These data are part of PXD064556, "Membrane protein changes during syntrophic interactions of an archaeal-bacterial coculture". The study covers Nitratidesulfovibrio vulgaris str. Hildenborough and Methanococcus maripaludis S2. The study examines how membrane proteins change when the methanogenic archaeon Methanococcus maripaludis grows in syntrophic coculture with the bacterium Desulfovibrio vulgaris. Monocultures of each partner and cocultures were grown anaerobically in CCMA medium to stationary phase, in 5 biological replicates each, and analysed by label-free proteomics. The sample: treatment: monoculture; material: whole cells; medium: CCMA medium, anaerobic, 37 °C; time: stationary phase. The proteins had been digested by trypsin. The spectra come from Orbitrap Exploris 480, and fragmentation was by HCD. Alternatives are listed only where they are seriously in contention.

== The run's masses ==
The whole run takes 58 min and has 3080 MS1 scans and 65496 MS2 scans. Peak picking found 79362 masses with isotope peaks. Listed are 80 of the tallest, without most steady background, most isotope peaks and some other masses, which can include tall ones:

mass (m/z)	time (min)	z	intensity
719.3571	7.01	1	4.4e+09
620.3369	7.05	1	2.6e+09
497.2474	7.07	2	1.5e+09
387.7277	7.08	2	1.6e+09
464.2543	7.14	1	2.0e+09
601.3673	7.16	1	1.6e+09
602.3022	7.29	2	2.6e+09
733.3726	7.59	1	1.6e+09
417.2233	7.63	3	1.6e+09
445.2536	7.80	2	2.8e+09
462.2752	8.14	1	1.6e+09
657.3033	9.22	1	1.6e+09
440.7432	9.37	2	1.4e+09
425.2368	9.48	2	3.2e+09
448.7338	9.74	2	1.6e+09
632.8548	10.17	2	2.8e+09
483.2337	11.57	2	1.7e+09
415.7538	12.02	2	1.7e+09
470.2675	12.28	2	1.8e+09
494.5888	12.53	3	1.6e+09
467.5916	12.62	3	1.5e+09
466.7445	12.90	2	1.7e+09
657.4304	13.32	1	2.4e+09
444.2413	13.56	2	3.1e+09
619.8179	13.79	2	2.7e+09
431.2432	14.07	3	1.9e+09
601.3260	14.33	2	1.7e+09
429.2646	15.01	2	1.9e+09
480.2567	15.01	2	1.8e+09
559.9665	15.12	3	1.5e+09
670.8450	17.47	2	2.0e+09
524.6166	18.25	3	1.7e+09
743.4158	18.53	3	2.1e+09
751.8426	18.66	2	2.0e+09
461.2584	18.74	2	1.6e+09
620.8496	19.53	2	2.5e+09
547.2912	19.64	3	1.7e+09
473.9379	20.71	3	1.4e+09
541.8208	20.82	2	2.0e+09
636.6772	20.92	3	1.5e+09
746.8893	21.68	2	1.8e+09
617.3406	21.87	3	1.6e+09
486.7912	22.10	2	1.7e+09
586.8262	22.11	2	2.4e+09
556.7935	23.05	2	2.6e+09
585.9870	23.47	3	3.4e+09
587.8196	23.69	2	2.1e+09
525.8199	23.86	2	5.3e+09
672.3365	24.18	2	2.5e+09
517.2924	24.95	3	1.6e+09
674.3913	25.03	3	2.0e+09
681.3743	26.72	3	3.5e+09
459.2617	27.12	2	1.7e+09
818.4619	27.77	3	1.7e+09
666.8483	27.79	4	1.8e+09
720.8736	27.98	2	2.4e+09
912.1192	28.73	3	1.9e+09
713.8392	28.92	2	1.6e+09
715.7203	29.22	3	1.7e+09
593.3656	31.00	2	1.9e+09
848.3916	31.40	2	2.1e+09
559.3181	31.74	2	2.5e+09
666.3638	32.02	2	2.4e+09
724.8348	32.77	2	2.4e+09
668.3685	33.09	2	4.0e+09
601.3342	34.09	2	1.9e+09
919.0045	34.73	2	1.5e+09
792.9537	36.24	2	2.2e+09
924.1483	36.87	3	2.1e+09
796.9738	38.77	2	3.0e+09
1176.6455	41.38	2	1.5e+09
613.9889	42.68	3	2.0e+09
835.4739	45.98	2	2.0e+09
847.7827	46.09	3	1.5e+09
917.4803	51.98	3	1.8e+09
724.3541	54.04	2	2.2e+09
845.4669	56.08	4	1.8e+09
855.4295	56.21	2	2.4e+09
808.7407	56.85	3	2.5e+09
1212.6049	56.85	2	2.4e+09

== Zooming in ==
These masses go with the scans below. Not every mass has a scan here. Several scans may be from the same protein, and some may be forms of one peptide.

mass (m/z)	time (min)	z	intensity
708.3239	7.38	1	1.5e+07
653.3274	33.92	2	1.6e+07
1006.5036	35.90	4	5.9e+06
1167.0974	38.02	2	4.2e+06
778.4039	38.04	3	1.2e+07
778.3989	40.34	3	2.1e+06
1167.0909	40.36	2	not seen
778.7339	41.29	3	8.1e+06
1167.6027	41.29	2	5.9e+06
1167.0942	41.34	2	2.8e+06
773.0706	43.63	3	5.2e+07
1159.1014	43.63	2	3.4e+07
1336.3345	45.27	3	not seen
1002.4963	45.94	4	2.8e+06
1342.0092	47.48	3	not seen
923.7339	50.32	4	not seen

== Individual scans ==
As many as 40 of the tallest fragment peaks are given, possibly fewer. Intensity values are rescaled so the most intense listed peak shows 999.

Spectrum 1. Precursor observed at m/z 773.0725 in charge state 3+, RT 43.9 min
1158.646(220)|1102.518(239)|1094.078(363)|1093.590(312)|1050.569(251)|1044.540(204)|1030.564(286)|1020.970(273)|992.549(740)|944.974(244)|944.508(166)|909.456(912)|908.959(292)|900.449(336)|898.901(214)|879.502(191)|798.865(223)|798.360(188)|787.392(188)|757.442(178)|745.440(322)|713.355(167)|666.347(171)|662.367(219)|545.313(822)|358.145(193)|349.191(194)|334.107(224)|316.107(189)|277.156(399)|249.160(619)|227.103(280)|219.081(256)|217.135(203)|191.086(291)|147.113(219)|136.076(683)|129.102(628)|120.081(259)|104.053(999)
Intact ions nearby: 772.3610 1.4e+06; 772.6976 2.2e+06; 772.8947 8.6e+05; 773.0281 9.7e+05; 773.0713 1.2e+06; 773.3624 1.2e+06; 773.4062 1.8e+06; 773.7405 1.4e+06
Annotation:
ion	m/z
immonium M	104.05
y1-H2O	129.10
y1	147.11
a2	191.09
b2	219.08
b3	334.11
y3	349.19
PEM internal	358.15
y5	545.31
PEMILE internal	713.36
y7	745.44
y14++	757.44
y16++	879.50
y18++	992.55
y10	1030.56
y20++	1093.59
y11	1158.65
Candidate: MSDPEMILEIKDAVSIPVMAK [high, 99%]
From: Pyridoxal 5'-phosphate synthase subunit PdxS (pdxS, Q6M115)

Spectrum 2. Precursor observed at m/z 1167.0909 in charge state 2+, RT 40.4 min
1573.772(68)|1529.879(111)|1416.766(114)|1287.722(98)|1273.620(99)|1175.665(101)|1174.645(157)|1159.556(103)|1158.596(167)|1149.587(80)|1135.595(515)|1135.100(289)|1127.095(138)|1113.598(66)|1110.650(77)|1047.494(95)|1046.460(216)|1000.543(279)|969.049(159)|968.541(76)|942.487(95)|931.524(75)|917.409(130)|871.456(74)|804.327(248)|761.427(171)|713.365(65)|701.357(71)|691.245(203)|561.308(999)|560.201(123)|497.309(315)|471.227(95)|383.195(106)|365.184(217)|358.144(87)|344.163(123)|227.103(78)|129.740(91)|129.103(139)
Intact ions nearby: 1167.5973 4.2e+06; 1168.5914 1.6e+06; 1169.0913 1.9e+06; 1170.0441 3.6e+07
Annotation:
ion	m/z
y1-H2O	129.10
PE internal	227.10
PVM(+15.99) internal	344.16
PEM internal	358.14
y3	365.18
PEMI internal	471.23
y5-CH4SO	497.31
b5	560.20
y5	561.31
b6	691.25
y7	761.43
b7	804.33
b8	917.41
y9	931.52
y18-CH4SO++	968.54
y18-CH4SO++ isotope	969.05
y18++	1000.54
b9	1046.46
y11-CH4SO	1110.65
precursor-CH4SO++	1135.10
precursor-CH4SO++ isotope	1135.60
precursor-NH3++	1158.60
b10	1159.56
y11	1174.65
y12	1287.72
y13	1416.77
y14	1529.88
Candidate: MSDPEMILEIKDAVSIPVM(+15.99)AK [fairly high, 90%]
From: Pyridoxal 5'-phosphate synthase subunit PdxS (pdxS, Q6M115)

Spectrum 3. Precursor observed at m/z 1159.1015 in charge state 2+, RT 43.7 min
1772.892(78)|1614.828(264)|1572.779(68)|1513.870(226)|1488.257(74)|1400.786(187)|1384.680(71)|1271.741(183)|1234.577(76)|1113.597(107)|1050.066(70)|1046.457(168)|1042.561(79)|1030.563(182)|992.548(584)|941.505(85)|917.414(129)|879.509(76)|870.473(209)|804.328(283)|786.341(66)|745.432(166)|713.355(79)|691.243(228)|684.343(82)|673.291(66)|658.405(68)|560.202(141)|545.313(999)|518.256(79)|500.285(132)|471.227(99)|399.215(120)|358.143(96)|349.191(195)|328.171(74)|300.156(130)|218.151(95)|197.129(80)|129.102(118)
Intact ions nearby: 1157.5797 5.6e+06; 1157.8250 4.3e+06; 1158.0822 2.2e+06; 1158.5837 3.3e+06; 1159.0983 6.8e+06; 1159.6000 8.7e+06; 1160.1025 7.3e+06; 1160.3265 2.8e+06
Same neutral mass as scan 1, at another charge and at about the same time. The peaks in common include that scan's y3, y5, y7, y10, y16++ and y18++.
Annotation:
ion	m/z
y1-H2O	129.10
PV internal	197.13
y2	218.15
PVM internal	328.17
y3	349.19
PEM internal	358.14
PEMI internal	471.23
y5	545.31
b5	560.20
b6	691.24
PEMILE internal	713.36
y7	745.43
b7	804.33
y16++	879.51
b8	917.41
y18++	992.55
y10	1030.56
b9	1046.46
y19++	1050.07
y12	1271.74
y13	1400.79
y14	1513.87
b14	1572.78
b16	1772.89
Candidate: MSDPEMILEIKDAVSIPVMAK [high, 99%]
From: Pyridoxal 5'-phosphate synthase subunit PdxS (pdxS, Q6M115)

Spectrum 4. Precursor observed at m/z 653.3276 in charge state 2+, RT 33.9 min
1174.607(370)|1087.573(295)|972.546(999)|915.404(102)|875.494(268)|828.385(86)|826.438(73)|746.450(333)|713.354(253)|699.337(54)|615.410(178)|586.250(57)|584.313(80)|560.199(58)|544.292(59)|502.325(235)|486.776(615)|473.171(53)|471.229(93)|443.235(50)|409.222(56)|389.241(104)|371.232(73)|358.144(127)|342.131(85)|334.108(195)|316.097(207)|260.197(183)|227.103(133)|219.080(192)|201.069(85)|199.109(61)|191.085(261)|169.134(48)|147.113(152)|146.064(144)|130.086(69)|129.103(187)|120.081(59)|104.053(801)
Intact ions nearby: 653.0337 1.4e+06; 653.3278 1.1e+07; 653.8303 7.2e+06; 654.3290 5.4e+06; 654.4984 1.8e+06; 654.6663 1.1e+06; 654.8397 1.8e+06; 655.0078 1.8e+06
Compared with scan 3, this peptide measures about 1011.55 Da lighter. The peaks in common include that scan's b5. Moved by the same mass, divided by the ion's charge: scan 3's y12 to 260.20 (y2 here), y13 to 389.24 (y3 here), y14 to 502.33 (y4 here), y18++ to 486.78 (y8++ here), y19++ to 544.29 (y9++ here).
Annotation:
ion	m/z
immonium M	104.05
y1-H2O	129.10
y1-NH3	130.09
y1	147.11
a2	191.09
PE-CO internal	199.11
b2-H2O	201.07
b2	219.08
PE internal	227.10
y2	260.20
b3-H2O	316.10
b3	334.11
DPE internal	342.13
PEM internal	358.14
y3-H2O	371.23
y3	389.24
PEMI internal	471.23
DPEM internal	473.17
y8++	486.78
y4	502.33
y9++	544.29
b5	560.20
PEMIL internal	584.31
y5	615.41
PEMILE internal	713.35
y6	746.45
y7	875.49
y8	972.55
y9	1087.57
y10	1174.61
Candidate: MSDPEMILEIK [high, 99%]
From: Pyridoxal 5'-phosphate synthase subunit PdxS (pdxS, Q6M115)

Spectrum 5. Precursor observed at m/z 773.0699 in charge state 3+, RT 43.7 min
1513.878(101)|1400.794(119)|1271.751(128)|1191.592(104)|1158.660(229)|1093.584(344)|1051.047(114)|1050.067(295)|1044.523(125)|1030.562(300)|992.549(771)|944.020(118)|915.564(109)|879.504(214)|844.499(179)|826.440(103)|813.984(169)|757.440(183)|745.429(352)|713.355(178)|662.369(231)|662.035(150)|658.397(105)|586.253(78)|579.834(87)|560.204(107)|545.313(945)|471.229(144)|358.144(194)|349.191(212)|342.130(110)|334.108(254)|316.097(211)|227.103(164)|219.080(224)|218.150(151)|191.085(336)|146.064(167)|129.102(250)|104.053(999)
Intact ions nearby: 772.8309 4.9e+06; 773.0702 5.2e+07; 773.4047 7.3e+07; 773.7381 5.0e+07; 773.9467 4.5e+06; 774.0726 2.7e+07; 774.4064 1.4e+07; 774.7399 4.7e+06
Same neutral mass as scan 3, in a different charge state and at about the same time. The peaks in common include that scan's y7, y10, y12, y13, y14, y16++, y18++ and y19++.
Annotation:
ion	m/z
immonium M	104.05
y1-H2O	129.10
a2	191.09
y2	218.15
b2	219.08
PE internal	227.10
b3-H2O	316.10
b3	334.11
DPE internal	342.13
y3	349.19
PEM internal	358.14
PEMI internal	471.23
y5	545.31
b5	560.20
y11++	579.83
y6	658.40
y18+++	662.04
y18+++ isotope	662.37
PEMILE internal	713.36
y7	745.43
y14++	757.44
y15++	813.98
y8	844.50
y16++	879.50
y17++	944.02
y18++	992.55
y10	1030.56
y19++	1050.07
y20++	1093.58
y11	1158.66
y12	1271.75
y13	1400.79
y14	1513.88
Candidate: MSDPEMILEIKDAVSIPVMAK [high, 99%]
From: Pyridoxal 5'-phosphate synthase subunit PdxS (pdxS, Q6M115)

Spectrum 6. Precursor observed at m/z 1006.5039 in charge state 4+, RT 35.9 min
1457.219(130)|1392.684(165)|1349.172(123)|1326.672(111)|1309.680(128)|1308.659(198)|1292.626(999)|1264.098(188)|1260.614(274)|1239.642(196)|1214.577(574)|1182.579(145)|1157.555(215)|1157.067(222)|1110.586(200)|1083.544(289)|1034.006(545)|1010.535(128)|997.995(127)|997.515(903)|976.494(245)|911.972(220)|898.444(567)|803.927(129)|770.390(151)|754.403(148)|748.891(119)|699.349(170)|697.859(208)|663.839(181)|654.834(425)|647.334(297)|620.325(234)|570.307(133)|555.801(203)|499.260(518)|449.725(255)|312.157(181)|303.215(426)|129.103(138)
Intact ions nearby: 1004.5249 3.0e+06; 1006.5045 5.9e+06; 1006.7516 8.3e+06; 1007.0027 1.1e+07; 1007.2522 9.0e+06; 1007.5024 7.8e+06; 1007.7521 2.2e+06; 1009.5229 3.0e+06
Annotation:
ion	m/z
y2	303.22
b8++	449.73
b9++	499.26
b10++	555.80
b5	570.31
b11++	620.33
y11++	647.33
b12-H2O++	654.83
b12++	663.84
y12++	697.86
b6	699.35
b14++	748.89
y13++	754.40
b7	770.39
y14++	803.93
b8	898.44
y16++	911.97
y17++	976.49
b9	997.52
y8	1010.54
y18++	1034.01
y19++	1083.54
b10	1110.59
y20++	1157.07
y21-CH4SO++	1182.58
y21++	1214.58
b11	1239.64
y23-CH4SO++	1260.61
y22++	1264.10
y23++	1292.63
b12-H2O	1308.66
b12	1326.67
y24++	1349.17
y25++	1392.68
y26++	1457.22
Candidate: IGHYVEAQVLESIGVDM(+15.99)VDESEVLTPADEVNHIDKR [high, 99%]
From: Pyridoxal 5'-phosphate synthase subunit PdxS (pdxS, Q6M115)

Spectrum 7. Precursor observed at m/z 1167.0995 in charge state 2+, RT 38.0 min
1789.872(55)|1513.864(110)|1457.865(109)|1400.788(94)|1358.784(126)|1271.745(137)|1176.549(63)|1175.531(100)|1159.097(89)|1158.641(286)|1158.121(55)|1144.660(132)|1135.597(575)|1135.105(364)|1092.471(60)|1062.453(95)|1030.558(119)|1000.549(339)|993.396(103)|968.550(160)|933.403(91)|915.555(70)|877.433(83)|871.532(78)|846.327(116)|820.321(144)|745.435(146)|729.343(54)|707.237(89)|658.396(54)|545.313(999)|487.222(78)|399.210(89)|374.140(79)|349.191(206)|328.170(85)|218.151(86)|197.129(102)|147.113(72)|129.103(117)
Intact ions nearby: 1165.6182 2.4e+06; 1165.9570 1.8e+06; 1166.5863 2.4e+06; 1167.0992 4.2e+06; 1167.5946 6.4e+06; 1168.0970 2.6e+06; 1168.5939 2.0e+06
Relative to scan 1, this peptide measures about 15.99 Da heavier. The peaks in common include that scan's y1, y3, y5, y7, y10 and y11. Shifted by that mass, divided by the ion's charge: scan 1's y18++ to 1000.55.
Annotation:
ion	m/z
y1-H2O	129.10
y1	147.11
PV internal	197.13
y2	218.15
PVM internal	328.17
y3	349.19
PEM(+15.99) internal	374.14
PEM(+15.99)I internal	487.22
y5	545.31
y6	658.40
b6	707.24
y7	745.44
b7	820.32
b8	933.40
y18-CH4SO++	968.55
y18++	1000.55
y10	1030.56
b9	1062.45
y11	1158.64
b10	1175.53
y12	1271.75
y13	1400.79
y14	1513.86
Candidate: MSDPEM(+15.99)ILEIKDAVSIPVMAK [high, 98%]
From: Pyridoxal 5'-phosphate synthase subunit PdxS (pdxS, Q6M115)
Apparently also in the isolation window: DVAIDTYVVTITATPSKVAELK [z=2] - y8 871.53, b8 877.43, y11 1144.66, y13 1358.78, y14 1457.87

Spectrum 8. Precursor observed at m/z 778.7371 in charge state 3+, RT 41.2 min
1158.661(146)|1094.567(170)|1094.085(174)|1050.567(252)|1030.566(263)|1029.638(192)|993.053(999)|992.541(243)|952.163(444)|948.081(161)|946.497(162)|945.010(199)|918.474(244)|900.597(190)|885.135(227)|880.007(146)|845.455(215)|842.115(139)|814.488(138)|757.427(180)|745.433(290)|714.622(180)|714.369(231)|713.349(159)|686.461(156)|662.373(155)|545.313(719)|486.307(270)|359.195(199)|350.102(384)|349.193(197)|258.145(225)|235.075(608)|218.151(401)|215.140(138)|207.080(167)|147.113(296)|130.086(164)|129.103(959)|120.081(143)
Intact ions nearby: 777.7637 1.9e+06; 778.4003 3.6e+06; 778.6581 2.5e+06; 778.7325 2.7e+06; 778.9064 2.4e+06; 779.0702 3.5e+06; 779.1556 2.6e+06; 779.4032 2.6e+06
Annotation:
ion	m/z
y1-H2O	129.10
y1-NH3	130.09
y1	147.11
a2	207.08
y2	218.15
b2	235.08
AVS internal	258.15
y3	349.19
b3	350.10
y5	545.31
y7	745.43
y14++	757.43
y18++	992.54
y10	1030.57
y11	1158.66
Candidate: M(+15.99)SDPEMILEIKDAVSIPVMAK with an M+1 precursor [high, 99%]
From: Pyridoxal 5'-phosphate synthase subunit PdxS (pdxS, Q6M115)

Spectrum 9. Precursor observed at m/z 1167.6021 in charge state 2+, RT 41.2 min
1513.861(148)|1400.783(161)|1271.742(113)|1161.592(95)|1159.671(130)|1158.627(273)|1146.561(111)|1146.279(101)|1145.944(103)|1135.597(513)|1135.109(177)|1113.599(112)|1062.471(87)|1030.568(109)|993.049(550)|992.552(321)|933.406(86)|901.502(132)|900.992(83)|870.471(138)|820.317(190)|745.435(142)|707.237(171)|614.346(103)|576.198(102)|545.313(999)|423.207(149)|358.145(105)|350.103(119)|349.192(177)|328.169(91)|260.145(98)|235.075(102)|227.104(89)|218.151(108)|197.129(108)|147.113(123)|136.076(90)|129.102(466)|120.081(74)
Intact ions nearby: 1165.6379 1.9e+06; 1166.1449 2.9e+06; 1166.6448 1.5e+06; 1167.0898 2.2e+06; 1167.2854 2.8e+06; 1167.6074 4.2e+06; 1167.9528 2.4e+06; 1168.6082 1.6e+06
Annotation:
ion	m/z
y1-H2O	129.10
y1	147.11
PV internal	197.13
y2	218.15
PE internal	227.10
b2	235.08
PVM internal	328.17
y3	349.19
b3	350.10
PEM internal	358.15
y5	545.31
b5	576.20
b6	707.24
y7	745.44
b7	820.32
b8	933.41
y18++	992.55
y18++ isotope	993.05
y10	1030.57
y12	1271.74
y13	1400.78
y14	1513.86
Candidate: M(+15.99)SDPEMILEIKDAVSIPVMAK with an M+1 precursor [high, 99%]
From: Pyridoxal 5'-phosphate synthase subunit PdxS (pdxS, Q6M115)

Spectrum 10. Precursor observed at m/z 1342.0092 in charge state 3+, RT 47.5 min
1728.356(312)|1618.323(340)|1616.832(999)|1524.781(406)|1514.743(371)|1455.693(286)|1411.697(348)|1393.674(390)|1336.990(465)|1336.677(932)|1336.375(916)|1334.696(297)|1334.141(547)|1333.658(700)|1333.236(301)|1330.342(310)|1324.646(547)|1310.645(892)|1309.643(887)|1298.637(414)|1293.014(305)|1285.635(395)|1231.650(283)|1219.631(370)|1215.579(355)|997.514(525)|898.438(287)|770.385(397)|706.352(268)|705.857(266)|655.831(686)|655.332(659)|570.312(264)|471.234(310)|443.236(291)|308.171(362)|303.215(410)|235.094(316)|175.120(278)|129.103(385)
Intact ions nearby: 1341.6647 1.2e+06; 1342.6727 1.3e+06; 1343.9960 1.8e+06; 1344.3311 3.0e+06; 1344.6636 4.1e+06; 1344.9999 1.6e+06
Annotation:
ion	m/z
y1	175.12
y2	303.22
b3	308.17
b4	471.23
b5	570.31
y11++	655.33
y11++ isotope	655.83
y12++	705.86
y12++ isotope	706.35
b7	770.39
b8	898.44
b9	997.51
b24-NH3++	1298.64
y11	1309.64
y11 isotope	1310.65
y12-NH3	1393.67
y29-H2O++	1618.32
Candidate: IGHYVEAQVLESIGVDMVDESEVLTPADEVNH(+15.99)IDKR with an M+1 precursor [medium, 75%]; alternatively IGHYVEAQVLESIGVDMVDESEVLTP(+15.99)ADEVNHIDKR with an M+1 precursor [very low, 15%]
The doubt is over which residue is modified.
From: Pyridoxal 5'-phosphate synthase subunit PdxS (pdxS, Q6M115)

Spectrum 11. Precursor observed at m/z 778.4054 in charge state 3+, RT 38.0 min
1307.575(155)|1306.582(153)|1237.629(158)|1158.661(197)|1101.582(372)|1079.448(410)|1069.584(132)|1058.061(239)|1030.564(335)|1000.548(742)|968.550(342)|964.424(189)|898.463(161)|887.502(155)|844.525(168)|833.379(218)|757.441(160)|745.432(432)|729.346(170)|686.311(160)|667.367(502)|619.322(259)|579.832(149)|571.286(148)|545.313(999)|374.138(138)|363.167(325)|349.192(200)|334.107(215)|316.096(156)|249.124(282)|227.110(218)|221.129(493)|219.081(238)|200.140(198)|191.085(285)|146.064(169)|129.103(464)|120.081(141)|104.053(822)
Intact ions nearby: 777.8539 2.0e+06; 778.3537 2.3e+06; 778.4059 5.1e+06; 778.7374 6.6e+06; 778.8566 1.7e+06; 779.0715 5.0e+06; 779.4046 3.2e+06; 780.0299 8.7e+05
Same neutral mass as scan 7, at another charge and at about the same time. The peaks in common include scan 7's y3, y5, y7, y10, y11 and y18++.
Annotation:
ion	m/z
immonium M	104.05
y1-H2O	129.10
a2	191.09
y2-H2O	200.14
b2	219.08
b3-H2O	316.10
b3	334.11
y3	349.19
PEM(+15.99) internal	374.14
y5	545.31
y11++	579.83
y18+++	667.37
y7	745.43
y14++	757.44
y16++	887.50
y18-CH4SO++	968.55
y18++	1000.55
y10	1030.56
y19++	1058.06
y20-CH4SO++	1069.58
y20++	1101.58
y11	1158.66
Candidate: MSDPEM(+15.99)ILEIKDAVSIPVMAK [high, 99%]
From: Pyridoxal 5'-phosphate synthase subunit PdxS (pdxS, Q6M115)

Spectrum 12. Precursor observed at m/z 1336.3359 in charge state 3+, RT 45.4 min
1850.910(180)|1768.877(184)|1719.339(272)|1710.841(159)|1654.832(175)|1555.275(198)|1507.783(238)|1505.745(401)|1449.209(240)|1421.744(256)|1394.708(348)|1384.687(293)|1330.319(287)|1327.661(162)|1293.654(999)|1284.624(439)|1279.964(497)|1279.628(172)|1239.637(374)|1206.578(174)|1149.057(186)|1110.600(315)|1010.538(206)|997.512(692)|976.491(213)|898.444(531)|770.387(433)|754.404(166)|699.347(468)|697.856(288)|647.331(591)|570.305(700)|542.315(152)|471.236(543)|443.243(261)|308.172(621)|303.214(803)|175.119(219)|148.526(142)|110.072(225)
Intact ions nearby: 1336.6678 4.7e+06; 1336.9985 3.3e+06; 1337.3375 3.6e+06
Relative to scan 6, this peptide measures about 16.00 Da lighter. Shared peaks include that scan's b10, b11, y2, y8, y11++, y12++, y13++ and y17++. Moved by the same mass, divided by the ion's charge: scan 6's y20++ to 1149.06, y21++ to 1206.58, y23++ to 1284.62, y25++ to 1384.69, y26++ to 1449.21.
Annotation:
ion	m/z
immonium H	110.07
y1	175.12
y2	303.21
b3	308.17
a4	443.24
b4	471.24
b5	570.31
y11++	647.33
y12++	697.86
b6	699.35
y13++	754.40
b7	770.39
b8	898.44
y17++	976.49
b9	997.51
y8	1010.54
b10	1110.60
y20++	1149.06
y21++	1206.58
b11	1239.64
y34+++	1279.63
y34+++ isotope	1279.96
y23++	1284.62
y11	1293.65
precursor-H2O+++	1330.32
y25++	1384.69
y12	1394.71
b13-H2O	1421.74
y26++	1449.21
y27++	1505.75
y13	1507.78
y28++	1555.28
y30++	1654.83
y31++	1719.34
y32++	1768.88
Candidate: IGHYVEAQVLESIGVDMVDESEVLTPADEVNHIDKR [high, 99%]
From: Pyridoxal 5'-phosphate synthase subunit PdxS (pdxS, Q6M115)

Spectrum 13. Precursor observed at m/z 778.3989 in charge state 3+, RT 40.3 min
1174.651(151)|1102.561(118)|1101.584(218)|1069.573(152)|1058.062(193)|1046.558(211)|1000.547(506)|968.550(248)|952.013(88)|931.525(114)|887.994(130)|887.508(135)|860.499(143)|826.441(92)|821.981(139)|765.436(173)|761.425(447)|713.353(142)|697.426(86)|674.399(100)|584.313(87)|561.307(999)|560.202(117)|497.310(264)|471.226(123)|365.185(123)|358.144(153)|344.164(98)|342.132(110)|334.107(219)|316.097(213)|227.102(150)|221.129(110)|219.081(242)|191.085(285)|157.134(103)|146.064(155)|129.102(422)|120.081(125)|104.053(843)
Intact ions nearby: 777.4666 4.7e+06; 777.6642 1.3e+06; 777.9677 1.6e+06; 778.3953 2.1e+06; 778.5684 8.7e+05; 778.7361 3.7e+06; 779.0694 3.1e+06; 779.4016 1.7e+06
Same neutral mass as scan 2, in a different charge state and at about the same time. Recurring here: scan 2's b5, y3, y5, y7, y9, y11 and y18++.
Annotation:
ion	m/z
immonium M	104.05
y1-H2O	129.10
a2	191.09
b2	219.08
PE internal	227.10
b3-H2O	316.10
b3	334.11
DPE internal	342.13
PVM(+15.99) internal	344.16
PEM internal	358.14
y3	365.19
PEMI internal	471.23
y5-CH4SO	497.31
b5	560.20
y5	561.31
PEMIL internal	584.31
y6	674.40
y7-CH4SO	697.43
PEMILE internal	713.35
y7	761.43
y14++	765.44
y15++	821.98
y8	860.50
y16++	887.51
y9	931.53
y17++	952.01
y18-CH4SO++	968.55
y18++	1000.55
y10	1046.56
y19++	1058.06
y20-CH4SO++	1069.57
y20++	1101.58
y11	1174.65
Candidate: MSDPEMILEIKDAVSIPVM(+15.99)AK [high, 99%]
From: Pyridoxal 5'-phosphate synthase subunit PdxS (pdxS, Q6M115)

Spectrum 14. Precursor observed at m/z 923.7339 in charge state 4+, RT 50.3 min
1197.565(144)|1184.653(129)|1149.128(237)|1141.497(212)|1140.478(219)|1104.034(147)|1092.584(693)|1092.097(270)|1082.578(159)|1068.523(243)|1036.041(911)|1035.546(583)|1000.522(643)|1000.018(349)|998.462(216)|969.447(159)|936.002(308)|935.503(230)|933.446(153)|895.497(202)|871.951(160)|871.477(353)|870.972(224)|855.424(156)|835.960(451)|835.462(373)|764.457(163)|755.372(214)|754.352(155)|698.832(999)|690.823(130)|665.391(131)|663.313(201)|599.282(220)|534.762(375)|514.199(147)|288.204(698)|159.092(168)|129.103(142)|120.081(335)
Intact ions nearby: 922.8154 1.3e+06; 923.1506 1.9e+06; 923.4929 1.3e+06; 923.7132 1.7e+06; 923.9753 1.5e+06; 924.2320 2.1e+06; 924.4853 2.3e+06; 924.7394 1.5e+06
Annotation:
ion	m/z
y2	288.20
b10++	534.76
b11++	599.28
b12++	663.31
b13++	698.83
b7	754.35
b14++	755.37
y16++	835.46
y16++ isotope	835.96
y17++	870.97
y17++ isotope	871.48
y18++	935.50
y18++ isotope	936.00
b9	969.45
y19++	1000.02
y19++ isotope	1000.52
y20++	1035.55
y20++ isotope	1036.04
b10	1068.52
y21++	1092.10
b11	1197.57
Candidate: HGVVM(+15.99)DVTNVEQALIAEEAGATAVMALERVPADIR [fairly high, 90%]
From: Pyridoxal 5'-phosphate synthase subunit PdxS (pdxS, Q6M115)

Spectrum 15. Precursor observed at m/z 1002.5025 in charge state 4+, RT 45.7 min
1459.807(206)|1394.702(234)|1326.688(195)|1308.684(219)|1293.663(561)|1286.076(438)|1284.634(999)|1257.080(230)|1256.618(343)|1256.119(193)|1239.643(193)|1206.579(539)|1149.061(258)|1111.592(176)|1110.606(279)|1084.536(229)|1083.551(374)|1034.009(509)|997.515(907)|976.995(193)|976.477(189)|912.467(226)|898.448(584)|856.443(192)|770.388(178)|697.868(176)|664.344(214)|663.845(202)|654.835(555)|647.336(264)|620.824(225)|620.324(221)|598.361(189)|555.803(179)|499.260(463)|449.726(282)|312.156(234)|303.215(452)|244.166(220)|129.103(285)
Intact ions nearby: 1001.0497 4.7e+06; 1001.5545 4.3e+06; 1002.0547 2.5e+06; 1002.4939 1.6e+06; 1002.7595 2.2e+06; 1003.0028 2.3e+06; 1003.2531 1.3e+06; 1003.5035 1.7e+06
The same neutral mass as scan 12, at another charge and at about the same time. Recurring here: scan 12's y2, y11, y11++, y12, y12++, y20++, y21++ and y23++.
Annotation:
ion	m/z
y2	303.22
b8++	449.73
b9++	499.26
b10++	555.80
b11++	620.32
b11++ isotope	620.82
y11++	647.34
b12-H2O++	654.84
b12++	663.85
b12++ isotope	664.34
y12++	697.87
b7	770.39
b8	898.45
b17-H2O++	912.47
b9	997.52
y18++	1034.01
y19++	1083.55
b20-NH3++	1084.54
b10	1110.61
y20++	1149.06
y21++	1206.58
b11	1239.64
y22++	1256.12
y22++ isotope	1256.62
y23++	1284.63
y11	1293.66
b12-H2O	1308.68
b12	1326.69
y12	1394.70
Candidate: IGHYVEAQVLESIGVDMVDESEVLTPADEVNHIDKR [fairly high, 90%]
From: Pyridoxal 5'-phosphate synthase subunit PdxS (pdxS, Q6M115)

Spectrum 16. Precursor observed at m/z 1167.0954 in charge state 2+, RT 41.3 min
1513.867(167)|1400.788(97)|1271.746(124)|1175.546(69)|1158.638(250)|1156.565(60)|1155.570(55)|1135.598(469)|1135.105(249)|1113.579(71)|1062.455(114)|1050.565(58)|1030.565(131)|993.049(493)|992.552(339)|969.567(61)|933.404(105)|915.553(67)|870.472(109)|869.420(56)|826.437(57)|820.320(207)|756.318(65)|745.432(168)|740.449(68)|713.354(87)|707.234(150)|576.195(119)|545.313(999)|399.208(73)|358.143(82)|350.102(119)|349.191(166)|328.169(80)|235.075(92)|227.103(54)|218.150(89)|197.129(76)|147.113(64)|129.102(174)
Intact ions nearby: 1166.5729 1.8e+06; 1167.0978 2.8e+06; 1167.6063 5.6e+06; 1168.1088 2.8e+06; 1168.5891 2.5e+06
Same precursor as scan 7, but 3 min later. A modification may sit on another residue here, which would move the fragments between the two sites. Shared peaks include that scan's y3, y5, y7, y10, y11, y12, y13 and y14.
Annotation:
ion	m/z
y1-H2O	129.10
y1	147.11
PV internal	197.13
y2	218.15
PE internal	227.10
b2	235.08
PVM internal	328.17
y3	349.19
b3	350.10
PEM internal	358.14
PVMA internal	399.21
y5	545.31
b5	576.20
b6	707.23
PEMILE internal	713.35
y7	745.43
b7	820.32
b8	933.40
y18++	992.55
y18++ isotope	993.05
y10	1030.57
b9	1062.46
y11	1158.64
b10	1175.55
y12	1271.75
y13	1400.79
y14	1513.87
Candidate: M(+15.99)SDPEMILEIKDAVSIPVMAK [high, 99%]
From: Pyridoxal 5'-phosphate synthase subunit PdxS (pdxS, Q6M115)

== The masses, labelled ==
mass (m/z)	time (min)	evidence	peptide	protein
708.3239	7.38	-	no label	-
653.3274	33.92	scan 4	MSDPEMILEIK	pdxS
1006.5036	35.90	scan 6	IGHYVEAQVLESIGVDM(+15.99)VDESEVLTPADEVNHIDKR	pdxS
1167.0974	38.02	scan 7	MSDPEM(+15.99)ILEIKDAVSIPVMAK	pdxS
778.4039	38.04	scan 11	MSDPEM(+15.99)ILEIKDAVSIPVMAK	pdxS
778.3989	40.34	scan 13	MSDPEMILEIKDAVSIPVM(+15.99)AK	pdxS
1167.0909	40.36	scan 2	MSDPEMILEIKDAVSIPVM(+15.99)AK	pdxS
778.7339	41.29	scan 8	M(+15.99)SDPEMILEIKDAVSIPVMAK with an M+1 precursor	pdxS
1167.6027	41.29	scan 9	M(+15.99)SDPEMILEIKDAVSIPVMAK with an M+1 precursor	pdxS
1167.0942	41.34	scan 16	M(+15.99)SDPEMILEIKDAVSIPVMAK	pdxS
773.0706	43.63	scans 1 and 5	MSDPEMILEIKDAVSIPVMAK	pdxS
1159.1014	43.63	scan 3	MSDPEMILEIKDAVSIPVMAK	pdxS
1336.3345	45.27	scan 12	IGHYVEAQVLESIGVDMVDESEVLTPADEVNHIDKR	pdxS
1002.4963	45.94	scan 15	IGHYVEAQVLESIGVDMVDESEVLTPADEVNHIDKR	pdxS
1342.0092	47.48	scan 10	IGHYVEAQVLESIGVDMVDESEVLTPADEVNH(+15.99)IDKR with an M+1 precursor (site uncertain)	pdxS
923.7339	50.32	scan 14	HGVVM(+15.99)DVTNVEQALIAEEAGATAVMALERVPADIR	pdxS

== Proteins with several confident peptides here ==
- Scans 1, 2, 3, 4, 5, 6, 7, 8, 9, 10, 11, 12, 13, 14, 15 and 16: 4 peptides of Pyridoxal 5'-phosphate synthase subunit PdxS (pdxS, Q6M115). These scans cover residues 19-53, 61-81 and 84-119 of its 299 residues.